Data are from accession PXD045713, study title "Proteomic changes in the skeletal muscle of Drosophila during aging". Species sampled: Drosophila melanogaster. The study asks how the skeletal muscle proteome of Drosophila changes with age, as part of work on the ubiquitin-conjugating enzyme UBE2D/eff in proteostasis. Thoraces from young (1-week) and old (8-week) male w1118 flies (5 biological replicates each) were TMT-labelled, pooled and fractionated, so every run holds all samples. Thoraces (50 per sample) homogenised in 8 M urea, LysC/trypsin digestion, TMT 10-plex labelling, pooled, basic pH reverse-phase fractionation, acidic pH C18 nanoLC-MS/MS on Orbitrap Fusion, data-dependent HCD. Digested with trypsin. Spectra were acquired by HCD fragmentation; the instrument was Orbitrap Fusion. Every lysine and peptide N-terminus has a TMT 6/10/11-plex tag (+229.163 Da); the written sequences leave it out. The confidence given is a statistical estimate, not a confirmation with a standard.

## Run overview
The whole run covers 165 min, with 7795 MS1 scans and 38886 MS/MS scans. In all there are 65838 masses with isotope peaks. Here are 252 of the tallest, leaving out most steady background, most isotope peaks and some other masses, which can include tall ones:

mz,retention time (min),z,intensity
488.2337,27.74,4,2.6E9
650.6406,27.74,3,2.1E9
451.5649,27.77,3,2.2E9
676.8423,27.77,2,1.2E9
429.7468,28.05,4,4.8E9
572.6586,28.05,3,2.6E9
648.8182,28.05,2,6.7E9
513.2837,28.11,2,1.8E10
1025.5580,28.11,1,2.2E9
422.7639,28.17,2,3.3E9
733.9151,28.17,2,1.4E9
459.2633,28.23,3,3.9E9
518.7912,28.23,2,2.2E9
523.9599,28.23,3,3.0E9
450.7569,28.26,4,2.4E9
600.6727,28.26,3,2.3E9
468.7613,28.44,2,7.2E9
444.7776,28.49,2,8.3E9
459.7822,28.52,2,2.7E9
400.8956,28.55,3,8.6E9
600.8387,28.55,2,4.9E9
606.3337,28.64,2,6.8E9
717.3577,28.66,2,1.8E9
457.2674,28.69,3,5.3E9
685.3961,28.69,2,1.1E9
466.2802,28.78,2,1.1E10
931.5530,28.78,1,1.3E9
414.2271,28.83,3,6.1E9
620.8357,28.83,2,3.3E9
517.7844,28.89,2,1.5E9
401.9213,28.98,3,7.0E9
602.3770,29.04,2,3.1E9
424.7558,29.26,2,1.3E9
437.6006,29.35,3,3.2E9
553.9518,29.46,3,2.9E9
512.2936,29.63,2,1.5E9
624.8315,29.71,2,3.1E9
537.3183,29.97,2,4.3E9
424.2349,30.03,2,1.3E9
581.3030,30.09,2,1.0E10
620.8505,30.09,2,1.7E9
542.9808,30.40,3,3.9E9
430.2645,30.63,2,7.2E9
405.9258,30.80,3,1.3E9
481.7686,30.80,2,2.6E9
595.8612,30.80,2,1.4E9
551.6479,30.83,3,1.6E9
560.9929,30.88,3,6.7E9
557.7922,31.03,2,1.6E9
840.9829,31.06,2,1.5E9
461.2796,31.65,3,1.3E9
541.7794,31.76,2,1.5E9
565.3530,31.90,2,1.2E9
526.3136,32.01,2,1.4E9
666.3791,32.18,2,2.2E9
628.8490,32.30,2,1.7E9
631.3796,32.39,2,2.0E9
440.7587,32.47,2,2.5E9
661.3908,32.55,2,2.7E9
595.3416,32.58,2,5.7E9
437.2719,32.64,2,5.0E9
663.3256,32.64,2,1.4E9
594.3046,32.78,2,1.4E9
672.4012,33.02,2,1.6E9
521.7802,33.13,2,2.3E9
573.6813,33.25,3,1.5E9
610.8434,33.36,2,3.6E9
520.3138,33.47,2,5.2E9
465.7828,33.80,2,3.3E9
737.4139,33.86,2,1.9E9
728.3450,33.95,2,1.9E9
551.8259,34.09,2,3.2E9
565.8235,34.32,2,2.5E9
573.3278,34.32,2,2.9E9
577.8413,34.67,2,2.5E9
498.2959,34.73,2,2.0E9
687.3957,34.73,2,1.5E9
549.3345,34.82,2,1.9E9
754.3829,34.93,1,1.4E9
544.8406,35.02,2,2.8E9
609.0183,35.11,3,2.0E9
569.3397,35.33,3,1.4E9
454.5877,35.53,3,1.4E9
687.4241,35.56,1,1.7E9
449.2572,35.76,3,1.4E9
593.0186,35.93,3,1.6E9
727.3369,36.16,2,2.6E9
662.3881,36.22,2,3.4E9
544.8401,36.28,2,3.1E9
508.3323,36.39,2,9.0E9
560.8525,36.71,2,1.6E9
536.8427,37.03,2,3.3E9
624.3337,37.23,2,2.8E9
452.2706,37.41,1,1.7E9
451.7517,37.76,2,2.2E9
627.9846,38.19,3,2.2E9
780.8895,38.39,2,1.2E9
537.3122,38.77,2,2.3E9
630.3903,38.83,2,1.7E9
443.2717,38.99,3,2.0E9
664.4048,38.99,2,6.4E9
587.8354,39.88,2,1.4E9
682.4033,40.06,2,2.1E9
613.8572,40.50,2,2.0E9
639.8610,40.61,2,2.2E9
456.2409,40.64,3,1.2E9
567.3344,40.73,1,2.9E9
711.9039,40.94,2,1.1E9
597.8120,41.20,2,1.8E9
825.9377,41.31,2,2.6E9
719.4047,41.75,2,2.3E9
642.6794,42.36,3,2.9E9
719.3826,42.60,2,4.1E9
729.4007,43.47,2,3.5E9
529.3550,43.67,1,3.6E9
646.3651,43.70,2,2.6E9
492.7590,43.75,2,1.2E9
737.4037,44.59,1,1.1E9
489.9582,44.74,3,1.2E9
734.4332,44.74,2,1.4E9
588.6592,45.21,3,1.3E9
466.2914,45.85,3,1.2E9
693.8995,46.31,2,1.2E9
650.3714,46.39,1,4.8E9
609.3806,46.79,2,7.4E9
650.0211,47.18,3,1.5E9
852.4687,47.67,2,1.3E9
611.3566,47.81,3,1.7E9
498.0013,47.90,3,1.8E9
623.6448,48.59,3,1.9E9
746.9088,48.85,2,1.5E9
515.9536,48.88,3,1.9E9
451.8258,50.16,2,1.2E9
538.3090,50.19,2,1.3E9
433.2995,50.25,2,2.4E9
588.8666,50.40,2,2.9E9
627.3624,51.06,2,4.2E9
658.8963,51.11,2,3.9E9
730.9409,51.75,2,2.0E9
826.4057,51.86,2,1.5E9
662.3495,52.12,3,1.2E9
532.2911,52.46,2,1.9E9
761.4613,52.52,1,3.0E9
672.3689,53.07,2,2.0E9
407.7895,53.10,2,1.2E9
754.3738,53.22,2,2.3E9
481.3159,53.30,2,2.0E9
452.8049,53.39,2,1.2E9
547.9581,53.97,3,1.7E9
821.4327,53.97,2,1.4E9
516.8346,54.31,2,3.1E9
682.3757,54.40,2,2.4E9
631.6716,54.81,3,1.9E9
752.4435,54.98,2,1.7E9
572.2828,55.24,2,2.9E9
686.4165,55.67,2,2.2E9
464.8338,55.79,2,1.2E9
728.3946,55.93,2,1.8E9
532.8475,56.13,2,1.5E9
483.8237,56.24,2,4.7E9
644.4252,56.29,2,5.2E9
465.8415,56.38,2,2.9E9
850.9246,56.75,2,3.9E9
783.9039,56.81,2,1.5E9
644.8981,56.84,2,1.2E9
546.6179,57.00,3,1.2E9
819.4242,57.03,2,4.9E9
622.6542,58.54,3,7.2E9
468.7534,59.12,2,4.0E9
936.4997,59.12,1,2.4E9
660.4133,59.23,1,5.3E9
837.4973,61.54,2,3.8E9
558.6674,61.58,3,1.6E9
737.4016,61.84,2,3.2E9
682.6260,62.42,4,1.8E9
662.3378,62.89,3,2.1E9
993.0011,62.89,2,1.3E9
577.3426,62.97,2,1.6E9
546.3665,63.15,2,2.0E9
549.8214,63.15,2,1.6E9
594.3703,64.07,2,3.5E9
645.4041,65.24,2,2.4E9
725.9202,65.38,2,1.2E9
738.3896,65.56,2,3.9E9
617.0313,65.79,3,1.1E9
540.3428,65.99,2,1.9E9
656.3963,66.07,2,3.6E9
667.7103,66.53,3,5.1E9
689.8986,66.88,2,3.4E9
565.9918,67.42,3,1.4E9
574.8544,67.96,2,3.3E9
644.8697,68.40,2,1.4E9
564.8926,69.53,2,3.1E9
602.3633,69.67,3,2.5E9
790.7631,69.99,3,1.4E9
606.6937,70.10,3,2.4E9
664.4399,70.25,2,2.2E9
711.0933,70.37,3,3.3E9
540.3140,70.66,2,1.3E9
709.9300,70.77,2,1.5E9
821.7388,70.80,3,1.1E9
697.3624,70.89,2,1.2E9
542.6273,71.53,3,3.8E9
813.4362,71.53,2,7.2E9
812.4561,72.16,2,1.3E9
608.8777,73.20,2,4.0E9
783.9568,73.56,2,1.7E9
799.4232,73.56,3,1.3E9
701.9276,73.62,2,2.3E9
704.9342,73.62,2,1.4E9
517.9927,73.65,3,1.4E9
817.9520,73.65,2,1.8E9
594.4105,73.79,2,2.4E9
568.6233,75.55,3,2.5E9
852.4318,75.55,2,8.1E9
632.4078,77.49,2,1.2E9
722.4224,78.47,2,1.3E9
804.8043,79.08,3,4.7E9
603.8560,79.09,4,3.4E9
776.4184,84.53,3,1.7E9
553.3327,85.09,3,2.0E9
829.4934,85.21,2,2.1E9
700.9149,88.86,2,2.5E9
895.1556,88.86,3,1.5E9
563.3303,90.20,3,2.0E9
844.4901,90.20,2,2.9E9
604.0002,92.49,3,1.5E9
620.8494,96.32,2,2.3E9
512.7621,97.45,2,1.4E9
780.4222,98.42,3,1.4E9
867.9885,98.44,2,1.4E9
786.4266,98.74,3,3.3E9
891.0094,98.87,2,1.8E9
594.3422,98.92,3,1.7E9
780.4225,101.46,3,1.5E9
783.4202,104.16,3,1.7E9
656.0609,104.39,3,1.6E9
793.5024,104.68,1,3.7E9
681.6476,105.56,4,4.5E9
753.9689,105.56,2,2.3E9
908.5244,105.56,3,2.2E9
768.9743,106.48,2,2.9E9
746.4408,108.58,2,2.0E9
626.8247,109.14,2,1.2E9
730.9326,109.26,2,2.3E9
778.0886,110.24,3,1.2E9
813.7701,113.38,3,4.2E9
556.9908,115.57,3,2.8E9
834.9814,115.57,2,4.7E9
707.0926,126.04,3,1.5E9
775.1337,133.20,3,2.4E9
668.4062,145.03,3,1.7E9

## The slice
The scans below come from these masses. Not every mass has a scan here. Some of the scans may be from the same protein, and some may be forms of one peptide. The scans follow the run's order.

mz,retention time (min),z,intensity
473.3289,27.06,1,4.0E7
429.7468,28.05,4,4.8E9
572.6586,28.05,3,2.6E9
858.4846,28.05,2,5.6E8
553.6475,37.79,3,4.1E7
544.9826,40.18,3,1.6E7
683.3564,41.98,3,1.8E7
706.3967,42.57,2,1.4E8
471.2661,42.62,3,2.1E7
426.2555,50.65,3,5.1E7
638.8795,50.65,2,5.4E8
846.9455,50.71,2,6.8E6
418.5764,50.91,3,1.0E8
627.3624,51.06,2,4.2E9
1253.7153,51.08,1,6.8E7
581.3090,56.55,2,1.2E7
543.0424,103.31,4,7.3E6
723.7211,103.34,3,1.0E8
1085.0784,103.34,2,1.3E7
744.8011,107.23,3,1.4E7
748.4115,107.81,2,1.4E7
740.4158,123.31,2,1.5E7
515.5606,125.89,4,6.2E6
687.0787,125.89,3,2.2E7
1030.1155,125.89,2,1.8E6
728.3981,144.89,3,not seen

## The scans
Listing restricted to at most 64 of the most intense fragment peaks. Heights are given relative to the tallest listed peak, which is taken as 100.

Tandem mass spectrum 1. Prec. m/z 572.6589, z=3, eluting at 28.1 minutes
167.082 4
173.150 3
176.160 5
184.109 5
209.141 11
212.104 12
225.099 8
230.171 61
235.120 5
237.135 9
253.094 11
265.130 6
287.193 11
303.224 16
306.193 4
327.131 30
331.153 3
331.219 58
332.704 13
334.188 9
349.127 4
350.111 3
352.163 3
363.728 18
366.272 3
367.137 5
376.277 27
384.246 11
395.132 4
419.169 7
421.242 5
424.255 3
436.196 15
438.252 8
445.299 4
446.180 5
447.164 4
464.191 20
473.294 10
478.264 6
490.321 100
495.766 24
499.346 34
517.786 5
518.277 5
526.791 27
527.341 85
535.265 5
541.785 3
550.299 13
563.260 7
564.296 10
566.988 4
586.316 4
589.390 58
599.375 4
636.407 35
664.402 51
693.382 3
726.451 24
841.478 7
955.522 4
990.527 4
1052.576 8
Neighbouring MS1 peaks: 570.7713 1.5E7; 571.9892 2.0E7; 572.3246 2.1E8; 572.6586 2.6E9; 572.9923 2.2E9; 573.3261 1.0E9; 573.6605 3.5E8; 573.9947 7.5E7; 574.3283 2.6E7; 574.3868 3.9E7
Best match: TPVHPNDHVNK - 99%
Source protein: fumarate hydratase (Fum1, Q8SXM1)
Annotated peaks: 184.11 internal PN-CO, 209.14 internal VH-CO, 212.10 internal PN, 225.10 internal DH-CO, 230.17 cleaved tag, 235.12 internal HP, 237.14 internal VH, 253.09 internal DH, 303.22 a1, 327.13 internal PND, 331.22 b1, 332.70 b4²⁺, 334.19 internal PVH, 352.16 internal DHV, 363.73 y4²⁺, 367.14 internal NDH, 376.28 y1, 421.24 y5²⁺, 438.25 b6²⁺, 464.19 internal HPND, 473.29 y2-NH3, 478.26 y6²⁺, 490.32 y2, 495.77 b7²⁺, 499.35 a3, 517.79 y7-H2O²⁺, 518.28 y7-NH3²⁺, 526.79 y7²⁺, 527.34 b3, 563.26 internal PNDHV, 564.30 b8²⁺, 566.99 p-NH3³⁺, 586.32 y8-H2O²⁺, 589.39 y3, 636.41 a4, 664.40 b4, 693.38 y10²⁺, 726.45 y4, 841.48 y5, 955.52 y6, 990.53 b7, 1052.58 y7

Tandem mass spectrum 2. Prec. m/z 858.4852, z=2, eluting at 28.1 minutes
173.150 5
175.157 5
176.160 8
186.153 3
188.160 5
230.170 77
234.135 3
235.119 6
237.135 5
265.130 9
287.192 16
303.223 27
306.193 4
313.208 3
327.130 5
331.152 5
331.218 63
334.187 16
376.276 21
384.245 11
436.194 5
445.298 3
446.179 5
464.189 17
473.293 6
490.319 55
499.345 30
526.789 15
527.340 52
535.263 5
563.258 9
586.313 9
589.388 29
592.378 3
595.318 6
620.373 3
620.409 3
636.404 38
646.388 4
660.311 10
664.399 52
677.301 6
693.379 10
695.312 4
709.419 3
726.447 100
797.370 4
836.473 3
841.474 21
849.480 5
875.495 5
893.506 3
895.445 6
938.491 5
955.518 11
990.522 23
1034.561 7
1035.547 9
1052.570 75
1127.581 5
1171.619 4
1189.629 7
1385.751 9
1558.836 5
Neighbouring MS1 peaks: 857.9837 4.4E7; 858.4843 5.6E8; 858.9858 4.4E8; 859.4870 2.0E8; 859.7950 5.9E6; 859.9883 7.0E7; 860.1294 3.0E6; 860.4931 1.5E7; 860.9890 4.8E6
The same neutral mass as scan 1, at another charge and at about the same time. Shared peaks include that scan's y2, y3, y4, y5, y6, y7, y7²⁺ and y10²⁺.
Best match: TPVHPNDHVNK - 99%
Source protein: fumarate hydratase (Fum1, Q8SXM1)
Annotated peaks: 230.17 cleaved tag, 235.12 internal HP, 237.14 internal VH, 303.22 a1, 327.13 internal PND, 331.22 b1, 334.19 internal PVH, 376.28 y1, 464.19 internal HPND, 473.29 y2-NH3, 490.32 y2, 499.35 a3, 526.79 y7²⁺, 527.34 b3, 563.26 internal PNDHV, 586.31 y8-H2O²⁺, 589.39 y3, 595.32 y8²⁺, 636.40 a4, 646.39 b4-H2O, 660.31 internal PVHPND, 664.40 b4, 677.30 internal PNDHVN, 693.38 y10²⁺, 709.42 y4-NH3, 726.45 y4, 841.47 y5, 849.48 p-H2O²⁺, 875.50 b6, 938.49 y6-NH3, 955.52 y6, 990.52 b7, 1034.56 y7-H2O, 1035.55 y7-NH3, 1052.57 y7, 1127.58 b8, 1171.62 y8-H2O, 1189.63 y8, 1385.75 y10

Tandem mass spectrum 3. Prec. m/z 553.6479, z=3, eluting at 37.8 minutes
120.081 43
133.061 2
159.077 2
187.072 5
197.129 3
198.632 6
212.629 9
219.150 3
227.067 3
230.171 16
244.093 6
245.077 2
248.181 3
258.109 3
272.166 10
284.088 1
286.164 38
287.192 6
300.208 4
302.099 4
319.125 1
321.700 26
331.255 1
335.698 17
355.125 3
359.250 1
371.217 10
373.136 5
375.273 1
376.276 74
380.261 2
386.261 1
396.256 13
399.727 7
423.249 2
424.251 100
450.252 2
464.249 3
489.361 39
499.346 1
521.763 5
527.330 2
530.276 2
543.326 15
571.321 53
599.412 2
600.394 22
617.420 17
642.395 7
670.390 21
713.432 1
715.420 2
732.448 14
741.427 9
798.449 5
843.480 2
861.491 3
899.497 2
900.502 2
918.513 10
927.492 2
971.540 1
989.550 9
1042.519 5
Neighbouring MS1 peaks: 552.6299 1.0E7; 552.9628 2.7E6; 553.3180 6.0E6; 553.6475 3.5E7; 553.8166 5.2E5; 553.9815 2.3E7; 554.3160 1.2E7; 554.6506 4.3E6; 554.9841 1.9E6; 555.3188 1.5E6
Best match: LGQHFDDQLK - 60%; or another sequence or form - 40%
Source protein: Augmin complex subunit wac (wac, Q9W0S8), if the peptide is right
Annotated peaks: 120.08 imm F, 230.17 cleaved tag, 359.25 y1-NH3, 376.28 y1, 464.25 b6²⁺, 489.36 y2, 521.76 b7²⁺, 599.41 y3-H2O, 600.39 y3-NH3, 617.42 y3, 715.42 y4-NH3, 732.45 y4, 899.50 a6, 927.49 b6, 1042.52 b7

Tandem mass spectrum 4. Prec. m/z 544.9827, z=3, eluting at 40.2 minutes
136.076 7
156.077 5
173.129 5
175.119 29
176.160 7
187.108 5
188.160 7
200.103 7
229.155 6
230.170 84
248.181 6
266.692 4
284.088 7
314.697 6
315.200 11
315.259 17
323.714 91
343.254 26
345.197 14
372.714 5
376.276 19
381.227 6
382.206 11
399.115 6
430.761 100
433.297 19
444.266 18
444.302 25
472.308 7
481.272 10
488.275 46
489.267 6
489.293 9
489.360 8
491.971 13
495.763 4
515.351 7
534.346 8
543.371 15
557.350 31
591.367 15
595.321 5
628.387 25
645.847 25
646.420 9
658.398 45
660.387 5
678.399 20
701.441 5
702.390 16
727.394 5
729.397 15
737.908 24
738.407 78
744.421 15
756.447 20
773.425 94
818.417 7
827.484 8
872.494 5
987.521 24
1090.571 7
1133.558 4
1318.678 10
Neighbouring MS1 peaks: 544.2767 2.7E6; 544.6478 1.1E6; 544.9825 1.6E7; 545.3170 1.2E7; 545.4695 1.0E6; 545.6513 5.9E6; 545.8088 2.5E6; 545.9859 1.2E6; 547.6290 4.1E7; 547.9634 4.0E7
Best match: LTVDDVDNKR - 99%
Source protein: Laminin subunit alpha (LanA, Q00174)
Annotated peaks: 175.12 y1, 230.17 cleaved tag, 266.69 y2²⁺, 315.20 y3-NH3²⁺, 315.26 a1, 323.71 y3²⁺, 343.25 b1, 372.71 y4-NH3²⁺, 381.23 y4²⁺, 430.76 y5²⁺, 444.30 b2, 472.31 internal NK, 488.28 y6²⁺, 515.35 y2-NH3, 543.37 b3, 595.32 y8²⁺, 645.85 y9²⁺, 646.42 y3, 658.40 b4, 744.42 y4-NH3, 773.43 b5, 872.49 b6, 987.52 b7, 1090.57 y7

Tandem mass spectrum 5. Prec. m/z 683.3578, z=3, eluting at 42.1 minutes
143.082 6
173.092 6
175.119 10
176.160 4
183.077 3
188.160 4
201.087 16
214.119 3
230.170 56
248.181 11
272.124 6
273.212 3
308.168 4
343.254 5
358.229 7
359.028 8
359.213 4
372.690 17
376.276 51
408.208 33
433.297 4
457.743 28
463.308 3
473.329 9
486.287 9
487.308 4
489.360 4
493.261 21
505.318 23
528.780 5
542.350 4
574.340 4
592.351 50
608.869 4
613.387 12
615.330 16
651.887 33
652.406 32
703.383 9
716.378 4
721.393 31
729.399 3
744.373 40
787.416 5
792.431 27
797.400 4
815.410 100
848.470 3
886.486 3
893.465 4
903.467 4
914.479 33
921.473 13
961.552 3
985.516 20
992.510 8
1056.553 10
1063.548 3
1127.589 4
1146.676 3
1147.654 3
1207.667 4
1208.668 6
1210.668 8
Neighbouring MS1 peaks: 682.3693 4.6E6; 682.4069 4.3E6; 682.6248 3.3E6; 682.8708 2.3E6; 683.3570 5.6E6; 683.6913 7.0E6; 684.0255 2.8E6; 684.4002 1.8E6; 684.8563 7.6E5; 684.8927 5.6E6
Best match: QQEEAVAAAEAESEK - 99%
Source protein: Pre-mRNA-splicing factor CWC22 homolog (ncm, Q9VJ87)
Annotated peaks: 143.08 internal AA, 173.09 internal EA-CO, 183.08 internal EA-H2O, 201.09 internal EA, 214.12 internal AAA, 230.17 cleaved tag, 272.12 internal AAE, 358.23 b1, 376.28 y1, 486.29 b2, 487.31 y2-H2O, 505.32 y2, 574.34 y3-H2O, 592.35 y3, 615.33 b3, 703.38 y4-H2O, 716.38 a4, 721.39 y4, 744.37 b4, 787.42 a5, 792.43 y5, 797.40 b5-H2O, 815.41 b5, 886.49 a6, 903.47 y6-H2O, 914.48 b6, 921.47 y6, 985.52 b7, 992.51 y7, 1056.55 b8, 1063.55 y8, 1127.59 b9

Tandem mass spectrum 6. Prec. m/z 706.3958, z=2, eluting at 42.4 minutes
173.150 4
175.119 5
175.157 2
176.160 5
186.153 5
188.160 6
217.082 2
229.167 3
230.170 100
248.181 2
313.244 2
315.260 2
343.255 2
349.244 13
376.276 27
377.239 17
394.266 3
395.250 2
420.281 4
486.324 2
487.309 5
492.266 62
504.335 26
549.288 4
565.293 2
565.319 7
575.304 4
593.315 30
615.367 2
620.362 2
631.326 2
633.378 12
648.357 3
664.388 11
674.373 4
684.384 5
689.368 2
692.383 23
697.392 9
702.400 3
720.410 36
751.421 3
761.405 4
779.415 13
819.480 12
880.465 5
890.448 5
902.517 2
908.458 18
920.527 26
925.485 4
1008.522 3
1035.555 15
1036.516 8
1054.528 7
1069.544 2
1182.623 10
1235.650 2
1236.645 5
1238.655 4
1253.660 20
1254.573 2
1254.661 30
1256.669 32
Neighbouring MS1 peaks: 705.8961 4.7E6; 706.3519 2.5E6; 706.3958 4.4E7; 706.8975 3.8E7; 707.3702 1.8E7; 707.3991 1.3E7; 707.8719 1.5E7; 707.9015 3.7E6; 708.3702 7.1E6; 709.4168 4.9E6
Best match: FDTVSEQK - 99%
Source protein: Laminin subunit alpha (LanA, Q00174)
Annotated peaks: 217.08 internal DT, 230.17 cleaved tag, 349.24 a1, 376.28 y1, 377.24 b1, 486.32 y2-H2O, 487.31 y2-NH3, 492.27 b2, 504.34 y2, 565.32 a3, 575.30 b3-H2O, 593.32 b3, 615.37 y3-H2O, 633.38 y3, 664.39 a4, 674.37 b4-H2O, 692.38 b4, 697.39 p-H2O²⁺, 702.40 y4-H2O, 720.41 y4, 751.42 a5, 761.41 b5-H2O, 779.42 b5, 819.48 y5, 880.47 a6, 890.45 b6-H2O, 902.52 y6-H2O, 908.46 b6, 920.53 y6, 1008.52 a7, 1035.56 y7, 1036.52 b7

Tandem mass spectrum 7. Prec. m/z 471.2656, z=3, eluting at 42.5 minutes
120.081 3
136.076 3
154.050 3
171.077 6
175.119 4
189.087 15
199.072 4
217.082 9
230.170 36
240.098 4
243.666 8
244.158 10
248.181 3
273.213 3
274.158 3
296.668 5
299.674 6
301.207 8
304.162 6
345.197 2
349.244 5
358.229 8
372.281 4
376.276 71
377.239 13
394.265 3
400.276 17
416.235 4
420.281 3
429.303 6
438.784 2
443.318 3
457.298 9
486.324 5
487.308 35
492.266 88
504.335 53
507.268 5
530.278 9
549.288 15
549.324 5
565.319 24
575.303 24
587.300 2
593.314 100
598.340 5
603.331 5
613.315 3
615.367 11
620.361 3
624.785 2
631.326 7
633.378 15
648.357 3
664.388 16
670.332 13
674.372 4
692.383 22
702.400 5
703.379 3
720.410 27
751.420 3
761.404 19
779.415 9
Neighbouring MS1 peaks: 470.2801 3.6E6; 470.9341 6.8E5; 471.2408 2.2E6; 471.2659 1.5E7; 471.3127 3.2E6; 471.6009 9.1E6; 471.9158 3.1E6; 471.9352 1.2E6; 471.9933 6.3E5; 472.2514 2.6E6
The same neutral mass as scan 6, at another charge and at about the same time. Recurring here: scan 6's b2, b3, b4, b5, y1, y2, y3 and y4.
Best match: FDTVSEQK - 99%
Source protein: Laminin subunit alpha (LanA, Q00174)
Annotated peaks: 120.08 imm F, 189.09 internal DT-CO, 199.07 internal DT-H2O, 217.08 internal DT, 230.17 cleaved tag, 244.16 y2-NH3²⁺, 349.24 a1, 376.28 y1, 377.24 b1, 486.32 y2-H2O, 487.31 y2-NH3, 492.27 b2, 504.34 y2, 565.32 a3, 575.30 b3-H2O, 593.31 b3, 615.37 y3-H2O, 633.38 y3, 664.39 a4, 674.37 b4-H2O, 692.38 b4, 702.40 y4-H2O, 703.38 y4-NH3, 720.41 y4, 751.42 a5, 761.40 b5-H2O, 779.42 b5

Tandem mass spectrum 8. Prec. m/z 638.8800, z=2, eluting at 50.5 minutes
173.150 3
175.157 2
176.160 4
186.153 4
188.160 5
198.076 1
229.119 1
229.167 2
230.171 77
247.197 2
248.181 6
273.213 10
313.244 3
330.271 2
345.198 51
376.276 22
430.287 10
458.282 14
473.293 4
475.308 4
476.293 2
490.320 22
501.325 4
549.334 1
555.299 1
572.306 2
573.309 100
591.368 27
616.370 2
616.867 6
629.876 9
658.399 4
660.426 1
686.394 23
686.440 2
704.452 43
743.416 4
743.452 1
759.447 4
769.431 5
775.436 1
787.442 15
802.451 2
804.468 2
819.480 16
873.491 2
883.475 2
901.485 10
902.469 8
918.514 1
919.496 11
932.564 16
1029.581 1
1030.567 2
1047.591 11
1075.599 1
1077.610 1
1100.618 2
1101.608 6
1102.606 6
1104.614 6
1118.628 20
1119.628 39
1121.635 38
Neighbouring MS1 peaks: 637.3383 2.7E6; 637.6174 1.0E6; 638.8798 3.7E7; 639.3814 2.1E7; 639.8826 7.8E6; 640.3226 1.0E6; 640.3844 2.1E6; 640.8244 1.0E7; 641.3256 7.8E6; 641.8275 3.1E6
Best match: DLDLTNK - 99%
Source protein: Laminin subunit alpha (LanA, Q00174)
Annotated peaks: 229.12 internal LD, 230.17 cleaved tag, 345.20 b1, 376.28 y1, 430.29 a2, 458.28 b2, 473.29 y2-NH3, 490.32 y2, 555.30 b3-H2O, 573.31 b3, 591.37 y3, 629.88 p-H2O²⁺, 658.40 a4, 686.39 b4, 686.44 y4-H2O, 704.45 y4, 759.45 a5, 769.43 b5-H2O, 787.44 b5, 802.45 y5-NH3, 819.48 y5, 873.49 a6, 883.48 b6-H2O, 901.49 b6, 932.56 y6

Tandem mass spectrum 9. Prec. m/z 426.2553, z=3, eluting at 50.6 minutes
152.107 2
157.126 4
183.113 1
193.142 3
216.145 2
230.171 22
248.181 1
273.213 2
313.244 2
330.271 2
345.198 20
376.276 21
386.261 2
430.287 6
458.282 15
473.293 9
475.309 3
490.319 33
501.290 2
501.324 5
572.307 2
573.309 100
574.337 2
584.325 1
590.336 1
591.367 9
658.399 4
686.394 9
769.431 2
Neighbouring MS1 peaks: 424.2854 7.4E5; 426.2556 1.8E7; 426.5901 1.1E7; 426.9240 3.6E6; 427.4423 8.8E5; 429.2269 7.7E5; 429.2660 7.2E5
The same neutral mass as scan 8, at another charge and at about the same time. Recurring here: scan 8's b1, b2, b3, b4, y1, y2 and y3.
Best match: DLDLTNK - 99%
Source protein: Laminin subunit alpha (LanA, Q00174)
Annotated peaks: 230.17 cleaved tag, 345.20 b1, 376.28 y1, 430.29 a2, 458.28 b2, 473.29 y2-NH3, 490.32 y2, 573.31 b3, 574.34 y3-NH3, 591.37 y3, 658.40 a4, 686.39 b4, 769.43 b5-H2O

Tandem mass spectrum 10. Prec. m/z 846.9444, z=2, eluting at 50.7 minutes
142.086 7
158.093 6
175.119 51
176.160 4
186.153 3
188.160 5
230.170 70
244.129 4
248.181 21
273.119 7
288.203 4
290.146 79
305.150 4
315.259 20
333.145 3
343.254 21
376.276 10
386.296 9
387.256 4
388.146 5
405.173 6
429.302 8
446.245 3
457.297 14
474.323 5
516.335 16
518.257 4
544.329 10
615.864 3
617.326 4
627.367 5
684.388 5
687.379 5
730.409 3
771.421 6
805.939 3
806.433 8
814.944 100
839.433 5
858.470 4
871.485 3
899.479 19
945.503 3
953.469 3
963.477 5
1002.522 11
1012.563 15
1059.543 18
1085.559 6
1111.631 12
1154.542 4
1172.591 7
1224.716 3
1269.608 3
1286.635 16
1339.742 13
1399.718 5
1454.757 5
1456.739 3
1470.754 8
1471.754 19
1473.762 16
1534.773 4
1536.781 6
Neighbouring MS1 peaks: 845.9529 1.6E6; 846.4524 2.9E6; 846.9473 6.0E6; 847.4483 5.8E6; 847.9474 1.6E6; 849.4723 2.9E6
Best match: LNSM(+15.99)GSQLVIDDR - 99%
Source protein: Laminin subunit alpha (LanA, Q00174)
Annotated peaks: 158.09 y1-NH3, 175.12 y1, 230.17 cleaved tag, 273.12 y2-NH3, 290.15 y2, 315.26 a1, 343.25 b1, 388.15 y3-NH3, 405.17 y3, 429.30 a2, 457.30 b2, 516.34 a3, 518.26 y4, 544.33 b3, 617.33 y5, 627.37 b4-CH4SO, 684.39 b5-CH4SO, 730.41 y6, 771.42 b6-CH4SO, 814.94 p-CH4SO²⁺, 858.47 y7, 899.48 b7-CH4SO, 945.50 y8, 963.48 b7, 1002.52 y9, 1012.56 b8-CH4SO, 1059.54 b8-NH3, 1085.56 y10-CH4SO, 1111.63 b9-CH4SO, 1172.59 y11-CH4SO, 1224.72 b10-CH4SO, 1286.64 y12-CH4SO, 1339.74 b11-CH4SO

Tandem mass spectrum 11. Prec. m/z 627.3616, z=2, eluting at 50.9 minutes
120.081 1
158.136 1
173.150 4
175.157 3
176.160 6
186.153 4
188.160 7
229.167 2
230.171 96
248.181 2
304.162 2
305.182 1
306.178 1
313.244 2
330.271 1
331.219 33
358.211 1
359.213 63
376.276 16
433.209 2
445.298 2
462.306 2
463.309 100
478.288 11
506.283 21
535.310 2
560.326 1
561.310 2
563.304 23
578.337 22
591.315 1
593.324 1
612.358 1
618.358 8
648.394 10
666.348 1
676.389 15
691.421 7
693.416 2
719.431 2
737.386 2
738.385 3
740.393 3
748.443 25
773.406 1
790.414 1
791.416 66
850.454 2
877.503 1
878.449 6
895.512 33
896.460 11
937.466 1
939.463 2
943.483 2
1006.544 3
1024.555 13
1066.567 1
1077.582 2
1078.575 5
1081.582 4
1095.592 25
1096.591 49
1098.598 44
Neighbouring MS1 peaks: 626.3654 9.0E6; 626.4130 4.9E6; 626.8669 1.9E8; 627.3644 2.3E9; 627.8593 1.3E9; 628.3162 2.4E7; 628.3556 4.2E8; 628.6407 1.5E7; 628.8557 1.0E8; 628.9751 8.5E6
Best match: EFGLDSK - 99%
Source protein: fumarate hydratase (Fum1, Q8SXM1)
Annotated peaks: 120.08 imm F, 230.17 cleaved tag, 331.22 a1, 359.21 b1, 376.28 y1, 433.21 internal FGLD, 445.30 y2-H2O, 463.31 y2, 478.29 a2, 506.28 b2, 535.31 a3, 560.33 y3-H2O, 561.31 y3-NH3, 563.30 b3, 578.34 y3, 618.36 p-H2O²⁺, 648.39 a4, 676.39 b4, 691.42 y4, 748.44 y5, 773.41 b5-H2O, 791.42 b5, 850.45 a6, 877.50 y6-H2O, 878.45 b6, 895.51 y6

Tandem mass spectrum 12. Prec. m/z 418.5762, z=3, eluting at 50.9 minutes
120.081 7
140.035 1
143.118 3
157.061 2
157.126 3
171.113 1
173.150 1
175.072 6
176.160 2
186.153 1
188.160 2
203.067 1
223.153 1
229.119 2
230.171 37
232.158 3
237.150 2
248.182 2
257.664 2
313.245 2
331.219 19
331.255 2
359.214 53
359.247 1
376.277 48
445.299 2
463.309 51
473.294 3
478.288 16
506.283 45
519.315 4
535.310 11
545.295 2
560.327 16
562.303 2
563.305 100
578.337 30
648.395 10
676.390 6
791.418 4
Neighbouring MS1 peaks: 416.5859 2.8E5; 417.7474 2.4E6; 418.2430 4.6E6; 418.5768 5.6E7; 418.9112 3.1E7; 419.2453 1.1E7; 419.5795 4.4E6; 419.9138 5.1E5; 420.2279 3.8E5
Same neutral mass as scan 11, in a different charge state and at about the same time. The peaks in common include that scan's b1, b2, b3, b4, b5, y1, y2 and y3.
Best match: EFGLDSK - 99%
Source protein: fumarate hydratase (Fum1, Q8SXM1)
Annotated peaks: 120.08 imm F, 143.12 internal GL-CO, 171.11 internal GL, 175.07 internal DS-CO, 203.07 internal DS, 223.15 y2-H2O²⁺, 229.12 internal LD, 230.17 cleaved tag, 232.16 y2²⁺, 331.22 a1, 359.21 b1, 359.25 y1-NH3, 376.28 y1, 445.30 y2-H2O, 463.31 y2, 478.29 a2, 506.28 b2, 535.31 a3, 545.30 b3-H2O, 560.33 y3-H2O, 563.31 b3, 578.34 y3, 648.40 a4, 676.39 b4, 791.42 b5

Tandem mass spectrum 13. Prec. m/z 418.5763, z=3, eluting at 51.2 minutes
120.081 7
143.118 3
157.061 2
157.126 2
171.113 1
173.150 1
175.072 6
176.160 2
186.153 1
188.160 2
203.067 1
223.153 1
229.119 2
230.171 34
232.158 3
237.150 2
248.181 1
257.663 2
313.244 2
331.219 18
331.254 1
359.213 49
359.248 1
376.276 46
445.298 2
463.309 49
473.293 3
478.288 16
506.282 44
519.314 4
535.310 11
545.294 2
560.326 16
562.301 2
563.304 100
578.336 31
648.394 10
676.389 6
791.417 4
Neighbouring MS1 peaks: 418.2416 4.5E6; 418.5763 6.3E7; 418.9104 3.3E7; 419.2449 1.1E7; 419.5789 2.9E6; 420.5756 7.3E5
The same precursor as scan 12 and at about the same time. Recurring here: that scan's b2, b3, b4, b5, y1, y2, y2²⁺ and y3.
Best match: EFGLDSK - 99%
Source protein: fumarate hydratase (Fum1, Q8SXM1)
Annotated peaks: 120.08 imm F, 143.12 internal GL-CO, 171.11 internal GL, 175.07 internal DS-CO, 203.07 internal DS, 223.15 y2-H2O²⁺, 229.12 internal LD, 230.17 cleaved tag, 232.16 y2²⁺, 331.22 a1, 359.21 b1, 359.25 y1-NH3, 376.28 y1, 445.30 y2-H2O, 463.31 y2, 478.29 a2, 506.28 b2, 535.31 a3, 545.29 b3-H2O, 560.33 y3-H2O, 563.30 b3, 578.34 y3, 648.39 a4, 676.39 b4, 791.42 b5

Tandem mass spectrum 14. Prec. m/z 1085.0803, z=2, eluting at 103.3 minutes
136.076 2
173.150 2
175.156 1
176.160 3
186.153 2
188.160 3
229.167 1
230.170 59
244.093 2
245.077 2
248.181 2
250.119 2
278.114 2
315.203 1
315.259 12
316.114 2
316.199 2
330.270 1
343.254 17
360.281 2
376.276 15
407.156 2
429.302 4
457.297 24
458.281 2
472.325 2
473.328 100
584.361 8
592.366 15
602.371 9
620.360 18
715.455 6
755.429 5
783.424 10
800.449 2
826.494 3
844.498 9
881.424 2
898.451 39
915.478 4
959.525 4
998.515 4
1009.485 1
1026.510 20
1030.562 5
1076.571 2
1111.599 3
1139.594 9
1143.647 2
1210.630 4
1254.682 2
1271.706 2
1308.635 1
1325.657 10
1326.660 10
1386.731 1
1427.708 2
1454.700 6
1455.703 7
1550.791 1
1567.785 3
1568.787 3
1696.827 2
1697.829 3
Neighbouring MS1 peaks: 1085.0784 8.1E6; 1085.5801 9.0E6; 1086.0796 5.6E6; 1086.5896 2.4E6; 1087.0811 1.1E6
Best match: LNYYDQLADELEPK - 99%
Source protein: Laminin subunit alpha (LanA, Q00174)
Annotated peaks: 136.08 imm Y, 230.17 cleaved tag, 244.09 internal DQ, 245.08 internal DE, 250.12 internal NY-CO, 278.11 internal NY, 315.26 a1, 316.11 internal ADE, 343.25 b1, 376.28 y1, 407.16 internal YDQ, 429.30 a2, 457.30 b2, 473.33 y2, 584.36 y3-H2O, 592.37 a3, 602.37 y3, 620.36 b3, 715.46 y4, 755.43 a4, 783.42 b4, 826.49 y5-H2O, 844.50 y5, 881.42 b5-NH3, 898.45 b5, 959.53 y6, 998.52 a6, 1009.49 b6-NH3, 1026.51 b6, 1030.56 y7, 1076.57 p-NH3²⁺, 1111.60 a7, 1139.59 b7, 1143.65 y8, 1210.63 b8, 1254.68 y9-NH3, 1271.71 y9, 1308.64 b9-NH3, 1325.66 b9, 1326.66 b9 isotope, 1386.73 y10, 1454.70 b10, 1455.70 b10 isotope, 1567.79 b11, 1568.79 b11 isotope, 1696.83 b12, 1697.83 b12 isotope

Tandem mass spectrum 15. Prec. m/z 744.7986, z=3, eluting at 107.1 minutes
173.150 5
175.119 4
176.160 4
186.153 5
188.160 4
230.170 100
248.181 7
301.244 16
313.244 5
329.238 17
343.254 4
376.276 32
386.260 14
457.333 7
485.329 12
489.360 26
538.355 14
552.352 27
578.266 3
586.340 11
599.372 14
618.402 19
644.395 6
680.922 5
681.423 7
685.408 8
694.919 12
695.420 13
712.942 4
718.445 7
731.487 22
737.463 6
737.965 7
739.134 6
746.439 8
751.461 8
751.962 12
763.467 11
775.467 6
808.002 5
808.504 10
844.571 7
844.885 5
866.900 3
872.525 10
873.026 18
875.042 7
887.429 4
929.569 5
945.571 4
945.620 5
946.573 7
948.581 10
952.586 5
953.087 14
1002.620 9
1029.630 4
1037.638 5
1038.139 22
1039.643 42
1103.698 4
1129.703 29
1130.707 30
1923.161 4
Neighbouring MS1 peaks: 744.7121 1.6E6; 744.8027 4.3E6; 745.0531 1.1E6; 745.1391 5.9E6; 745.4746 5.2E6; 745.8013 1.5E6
Best match: VGVNFKPSTILELK - 90%
Source protein: Laminin subunit alpha (LanA, Q00174)
Annotated peaks: 230.17 cleaved tag, 301.24 a1, 329.24 b1, 376.28 y1, 386.26 b2, 457.33 a3, 485.33 b3, 489.36 y2, 552.35 b6²⁺, 599.37 b4, 618.40 y3, 644.40 b8²⁺, 694.92 b9²⁺, 695.42 b9²⁺ isotope, 718.45 a5, 731.49 y4, 739.13 p-NH3³⁺, 746.44 b5, 751.46 b10²⁺, 751.96 b10²⁺ isotope, 808.00 b11²⁺, 808.50 b11²⁺ isotope, 844.57 y5, 872.53 b12²⁺, 873.03 b12²⁺ isotope, 945.62 y6, 952.59 y13²⁺, 1103.70 b6, 1129.70 y8, 1130.71 y8 isotope

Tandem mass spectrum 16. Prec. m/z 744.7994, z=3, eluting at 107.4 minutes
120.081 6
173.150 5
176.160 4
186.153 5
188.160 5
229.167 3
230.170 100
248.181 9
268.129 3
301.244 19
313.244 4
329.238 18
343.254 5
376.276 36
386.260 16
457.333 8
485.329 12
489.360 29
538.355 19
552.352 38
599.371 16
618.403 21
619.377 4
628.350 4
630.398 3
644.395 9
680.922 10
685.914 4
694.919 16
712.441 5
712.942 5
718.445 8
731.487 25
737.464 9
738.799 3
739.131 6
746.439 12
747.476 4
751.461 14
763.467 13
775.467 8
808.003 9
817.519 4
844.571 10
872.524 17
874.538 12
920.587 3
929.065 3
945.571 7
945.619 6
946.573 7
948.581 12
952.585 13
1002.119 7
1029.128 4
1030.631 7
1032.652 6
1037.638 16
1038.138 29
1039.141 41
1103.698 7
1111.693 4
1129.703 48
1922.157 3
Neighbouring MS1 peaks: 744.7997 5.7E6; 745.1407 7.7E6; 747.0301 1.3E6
The same precursor as scan 15 and at about the same time. Recurring here: scan 15's y1, y2, y3, y4, y5, y6, y8 and y13²⁺.
Best match: VGVNFKPSTILELK - 90%
Source protein: Laminin subunit alpha (LanA, Q00174)
Annotated peaks: 120.08 imm F, 230.17 cleaved tag, 301.24 a1, 329.24 b1, 376.28 y1, 386.26 b2, 457.33 a3, 485.33 b3, 489.36 y2, 552.35 b6²⁺, 599.37 b4, 618.40 y3, 619.38 internal NFK, 644.40 b8²⁺, 685.91 b9-H2O²⁺, 694.92 b9²⁺, 718.45 a5, 731.49 y4, 738.80 p-H2O³⁺, 739.13 p-NH3³⁺, 746.44 b5, 751.46 b10²⁺, 808.00 b11²⁺, 817.52 y10²⁺, 844.57 y5, 872.52 b12²⁺, 874.54 y11²⁺, 929.07 b13²⁺, 945.62 y6, 952.59 y13²⁺, 1032.65 y7, 1103.70 b6, 1111.69 y8-H2O, 1129.70 y8

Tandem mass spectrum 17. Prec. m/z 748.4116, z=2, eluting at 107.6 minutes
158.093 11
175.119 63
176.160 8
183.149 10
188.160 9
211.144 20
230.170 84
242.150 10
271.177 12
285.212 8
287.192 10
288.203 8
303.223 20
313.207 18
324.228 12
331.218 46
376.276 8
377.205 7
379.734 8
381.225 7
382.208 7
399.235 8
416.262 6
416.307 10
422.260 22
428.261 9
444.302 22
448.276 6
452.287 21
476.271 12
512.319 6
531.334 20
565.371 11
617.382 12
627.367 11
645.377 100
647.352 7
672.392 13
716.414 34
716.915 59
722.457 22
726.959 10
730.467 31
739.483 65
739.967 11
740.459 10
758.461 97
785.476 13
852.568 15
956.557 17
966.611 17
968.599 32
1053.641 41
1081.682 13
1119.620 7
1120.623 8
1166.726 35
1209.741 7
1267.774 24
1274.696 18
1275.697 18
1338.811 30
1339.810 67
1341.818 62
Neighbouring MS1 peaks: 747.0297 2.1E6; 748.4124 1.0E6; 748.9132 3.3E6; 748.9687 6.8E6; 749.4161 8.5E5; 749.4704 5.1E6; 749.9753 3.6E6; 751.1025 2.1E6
Best match: M(+15.99)YPVLPFLDR - 90%
Source protein: Cytochrome P450 6g1 (Cyp6g1, Q9V674)
Annotated peaks: 158.09 y1-NH3, 175.12 y1, 230.17 cleaved tag, 377.21 b1, 476.27 b2-CH4SO, 647.35 y5, 672.39 b4-CH4SO, 716.41 p-CH4SO²⁺, 785.48 b5-CH4SO, 956.56 y8, 1119.62 y9, 1120.62 y9 isotope
Likely interfering peptide: TLSNIPLLQIR [z=2] - 288.20 y2, 416.26 y3, 444.30 b2, 531.33 b3, 645.38 b4, 739.48 y6, 758.46 b5, 852.57 y7, 966.61 y8, 968.60 b7, 1053.64 y9, 1081.68 b8, 1166.73 y10, 1209.74 b9

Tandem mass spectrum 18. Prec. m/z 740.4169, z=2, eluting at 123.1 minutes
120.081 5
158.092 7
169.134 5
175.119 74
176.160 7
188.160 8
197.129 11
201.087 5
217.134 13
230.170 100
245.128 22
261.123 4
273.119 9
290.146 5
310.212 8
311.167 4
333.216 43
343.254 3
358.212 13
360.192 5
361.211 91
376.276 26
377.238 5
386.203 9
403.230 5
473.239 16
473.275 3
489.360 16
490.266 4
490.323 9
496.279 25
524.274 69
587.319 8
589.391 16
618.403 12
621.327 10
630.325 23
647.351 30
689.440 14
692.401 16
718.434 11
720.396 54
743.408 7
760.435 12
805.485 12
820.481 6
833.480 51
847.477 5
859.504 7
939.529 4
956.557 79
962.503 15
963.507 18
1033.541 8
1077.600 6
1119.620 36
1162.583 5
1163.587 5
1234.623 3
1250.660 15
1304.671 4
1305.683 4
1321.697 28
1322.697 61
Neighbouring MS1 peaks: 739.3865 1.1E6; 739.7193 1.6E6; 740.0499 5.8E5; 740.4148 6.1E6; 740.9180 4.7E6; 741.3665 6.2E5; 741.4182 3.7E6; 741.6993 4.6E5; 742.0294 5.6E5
Relative to scan 17, the neutral mass is about 15.99 Da lighter. Recurring here: scan 17's y1, y5, y8 and y9. Moved by the same mass: scan 17's b1 to 361.21.
Best match: MYPVLPFLDR - 99%
Source protein: Cytochrome P450 6g1 (Cyp6g1, Q9V674)
Annotated peaks: 120.08 imm F, 158.09 y1-NH3, 169.13 internal PV-CO, 175.12 y1, 197.13 internal PV, 217.13 internal PF-CO, 230.17 cleaved tag, 245.13 internal PF, 261.12 internal YP, 273.12 y2-NH3, 290.15 y2, 310.21 internal PVL, 333.22 a1, 358.21 internal LPF, 360.19 internal YPV, 361.21 b1, 386.20 y3-NH3, 403.23 y3, 473.24 internal PFLD, 473.28 internal YPVL, 496.28 a2, 524.27 b2, 621.33 b3, 630.33 y5-NH3, 647.35 y5, 692.40 a4, 720.40 b4, 743.41 y6-NH3, 760.44 y6, 805.49 a5, 833.48 b5, 859.50 y7, 939.53 y8-NH3, 956.56 y8, 1077.60 b7, 1119.62 y9
Likely interfering peptide: FLVEEDAEAM(+15.99)M(+15.99)AELK [z=3] - 376.28 y1, 489.36 y2, 490.32 b2, 589.39 b3, 618.40 y3, 689.44 y4, 718.43 b4, 847.48 b5, 962.50 b6, 1033.54 b7, 1162.58 b8

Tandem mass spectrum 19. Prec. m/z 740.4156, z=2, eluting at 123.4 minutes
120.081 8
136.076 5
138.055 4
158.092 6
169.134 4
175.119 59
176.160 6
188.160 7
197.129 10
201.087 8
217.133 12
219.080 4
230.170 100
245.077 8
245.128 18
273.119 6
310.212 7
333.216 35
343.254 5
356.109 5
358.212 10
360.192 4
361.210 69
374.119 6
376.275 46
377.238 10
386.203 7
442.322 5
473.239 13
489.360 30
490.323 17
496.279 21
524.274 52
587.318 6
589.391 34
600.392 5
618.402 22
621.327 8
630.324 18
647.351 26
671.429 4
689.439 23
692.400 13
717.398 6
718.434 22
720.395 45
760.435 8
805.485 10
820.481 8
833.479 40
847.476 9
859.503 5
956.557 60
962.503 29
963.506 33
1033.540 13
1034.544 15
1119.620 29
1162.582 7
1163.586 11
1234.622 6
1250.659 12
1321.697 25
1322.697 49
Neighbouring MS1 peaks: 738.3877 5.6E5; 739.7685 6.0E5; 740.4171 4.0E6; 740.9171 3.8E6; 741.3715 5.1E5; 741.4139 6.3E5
Same precursor as scan 18 and at about the same time. Shared peaks include scan 18's b4, b5, y1, y5, y6, y7, y8 and y9.
Best match: MYPVLPFLDR - 99%
Source protein: Cytochrome P450 6g1 (Cyp6g1, Q9V674)
Annotated peaks: 120.08 imm F, 136.08 imm Y, 158.09 y1-NH3, 169.13 internal PV-CO, 175.12 y1, 197.13 internal PV, 217.13 internal PF-CO, 230.17 cleaved tag, 245.13 internal PF, 273.12 y2-NH3, 310.21 internal PVL, 333.22 a1, 358.21 internal LPF, 360.19 internal YPV, 361.21 b1, 386.20 y3-NH3, 473.24 internal PFLD, 496.28 a2, 524.27 b2, 621.33 b3, 630.32 y5-NH3, 647.35 y5, 692.40 a4, 720.40 b4, 760.44 y6, 805.49 a5, 833.48 b5, 859.50 y7, 956.56 y8, 1119.62 y9
Likely interfering peptide: FLVEEDAEAM(+15.99)M(+15.99)AELK [z=3] - 376.28 y1, 489.36 y2, 490.32 b2, 589.39 b3, 618.40 y3, 689.44 y4, 718.43 b4, 847.48 b5, 962.50 b6, 1033.54 b7, 1162.58 b8

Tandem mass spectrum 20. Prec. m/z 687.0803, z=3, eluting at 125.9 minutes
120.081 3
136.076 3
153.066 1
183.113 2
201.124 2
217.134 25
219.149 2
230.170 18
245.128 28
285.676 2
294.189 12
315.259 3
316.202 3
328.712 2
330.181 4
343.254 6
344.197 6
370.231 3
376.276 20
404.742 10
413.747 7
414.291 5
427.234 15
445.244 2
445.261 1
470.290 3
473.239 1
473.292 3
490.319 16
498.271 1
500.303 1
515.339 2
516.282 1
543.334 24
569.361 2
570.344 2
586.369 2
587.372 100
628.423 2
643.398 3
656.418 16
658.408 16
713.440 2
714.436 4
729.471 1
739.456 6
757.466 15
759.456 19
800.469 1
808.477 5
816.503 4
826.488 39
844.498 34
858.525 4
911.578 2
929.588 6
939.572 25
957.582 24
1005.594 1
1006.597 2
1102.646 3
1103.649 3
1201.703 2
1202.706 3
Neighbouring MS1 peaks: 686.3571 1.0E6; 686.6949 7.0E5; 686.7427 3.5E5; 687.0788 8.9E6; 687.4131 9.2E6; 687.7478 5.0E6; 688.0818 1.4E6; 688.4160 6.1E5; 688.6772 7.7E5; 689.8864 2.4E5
Best match: IAELTSLPFVTAPNK - 99%
Source protein: fumarate hydratase (Fum1, Q8SXM1)
Annotated peaks: 120.08 imm F, 183.11 internal SL-H2O, 201.12 internal SL, 217.13 internal PF-CO, 230.17 cleaved tag, 245.13 internal PF, 285.68 y3-NH3²⁺, 294.19 y3²⁺, 315.26 a1, 343.25 b1, 344.20 internal PFV, 376.28 y1, 414.29 b2, 445.24 internal SLPF, 473.29 y2-NH3, 490.32 y2, 515.34 a3, 516.28 internal PFVTA, 543.33 b3, 569.36 y3-H2O, 570.34 y3-NH3, 587.37 y3, 628.42 a4, 656.42 b4, 658.41 y4, 729.47 a5, 739.46 b5-H2O, 757.47 b5, 759.46 y5, 816.50 a6, 826.49 b6-H2O, 844.50 b6, 858.53 y6, 929.59 a7, 939.57 b7-H2O, 957.58 b7, 1005.59 y7, 1006.60 y7 isotope, 1102.65 y8, 1103.65 y8 isotope, 1201.70 b9, 1202.71 b9 isotope

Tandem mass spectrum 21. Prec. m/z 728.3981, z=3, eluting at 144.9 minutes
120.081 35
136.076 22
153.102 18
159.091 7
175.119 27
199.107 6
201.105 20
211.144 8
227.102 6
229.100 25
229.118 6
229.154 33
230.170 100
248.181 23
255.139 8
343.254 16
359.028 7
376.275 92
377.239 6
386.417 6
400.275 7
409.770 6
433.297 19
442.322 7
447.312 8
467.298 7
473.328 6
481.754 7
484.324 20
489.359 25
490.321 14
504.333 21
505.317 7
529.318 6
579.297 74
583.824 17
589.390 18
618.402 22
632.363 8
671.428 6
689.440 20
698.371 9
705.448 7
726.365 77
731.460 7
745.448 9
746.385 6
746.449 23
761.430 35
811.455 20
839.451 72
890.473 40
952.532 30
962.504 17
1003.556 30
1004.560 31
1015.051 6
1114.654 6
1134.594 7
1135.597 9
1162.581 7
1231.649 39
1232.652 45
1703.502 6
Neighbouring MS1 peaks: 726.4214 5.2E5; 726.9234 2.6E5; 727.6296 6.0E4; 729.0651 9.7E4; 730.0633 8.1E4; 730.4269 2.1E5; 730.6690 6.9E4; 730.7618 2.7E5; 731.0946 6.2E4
Best match: FSDFLLPMLEYNPVIR - 99%
Source protein: non-specific serine/threonine protein kinase (Srpk79D, M9NGC6)
Annotated peaks: 120.08 imm F, 136.08 imm Y, 175.12 y1, 230.17 cleaved tag, 377.24 b1, 467.30 y4-NH3, 484.32 y4, 579.30 b3, 698.37 a4, 726.37 b4, 761.43 y6, 811.46 a5, 839.45 b5, 890.47 y7, 952.53 b6, 1003.56 y8, 1004.56 y8 isotope, 1134.59 y9, 1135.60 y9 isotope, 1231.65 y10, 1232.65 y10 isotope

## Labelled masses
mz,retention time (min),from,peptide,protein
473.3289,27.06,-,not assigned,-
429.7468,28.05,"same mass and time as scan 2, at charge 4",TPVHPNDHVNK,Fum1
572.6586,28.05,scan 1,TPVHPNDHVNK,Fum1
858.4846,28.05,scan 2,TPVHPNDHVNK,Fum1
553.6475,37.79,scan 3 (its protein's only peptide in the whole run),LGQHFDDQLK (uncertain),"wac, if the peptide is right (rests on one peptide)"
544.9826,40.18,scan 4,LTVDDVDNKR,LanA
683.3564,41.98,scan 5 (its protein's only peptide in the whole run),QQEEAVAAAEAESEK,ncm (rests on one peptide)
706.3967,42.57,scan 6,FDTVSEQK,LanA
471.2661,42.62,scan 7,FDTVSEQK,LanA
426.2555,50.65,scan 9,DLDLTNK,LanA
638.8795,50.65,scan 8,DLDLTNK,LanA
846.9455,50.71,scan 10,LNSM(+15.99)GSQLVIDDR,LanA
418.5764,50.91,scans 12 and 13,EFGLDSK,Fum1
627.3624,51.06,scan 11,EFGLDSK,Fum1
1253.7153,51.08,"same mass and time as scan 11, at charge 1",EFGLDSK,Fum1
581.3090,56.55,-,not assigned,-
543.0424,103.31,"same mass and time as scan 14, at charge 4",LNYYDQLADELEPK,LanA
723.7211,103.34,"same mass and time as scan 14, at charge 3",LNYYDQLADELEPK,LanA
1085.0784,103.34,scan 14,LNYYDQLADELEPK,LanA
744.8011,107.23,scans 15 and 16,VGVNFKPSTILELK,LanA
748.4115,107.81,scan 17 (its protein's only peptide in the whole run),M(+15.99)YPVLPFLDR,Cyp6g1 (rests on one peptide)
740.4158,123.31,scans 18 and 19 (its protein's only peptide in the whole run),MYPVLPFLDR,Cyp6g1 (rests on one peptide)
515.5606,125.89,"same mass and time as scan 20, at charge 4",IAELTSLPFVTAPNK,Fum1
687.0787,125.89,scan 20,IAELTSLPFVTAPNK,Fum1
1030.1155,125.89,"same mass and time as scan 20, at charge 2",IAELTSLPFVTAPNK,Fum1
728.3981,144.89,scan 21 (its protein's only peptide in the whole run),FSDFLLPMLEYNPVIR,Srpk79D (rests on one peptide)

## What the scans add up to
- Scans 1, 2, 11, 12, 13 and 20: 3 peptides of fumarate hydratase (Fum1, Q8SXM1). These scans cover residues 93-99, 158-168 and 282-296 of its 495 residues.
- Scans 4, 6, 7, 8, 9, 10, 14, 15 and 16: 6 peptides of Laminin subunit alpha (LanA, Q00174). These scans cover residues 2150-2163, 2351-2358, 2604-2610, 2673-2686, 3115-3127 and 3148-3157 of its 3712 residues.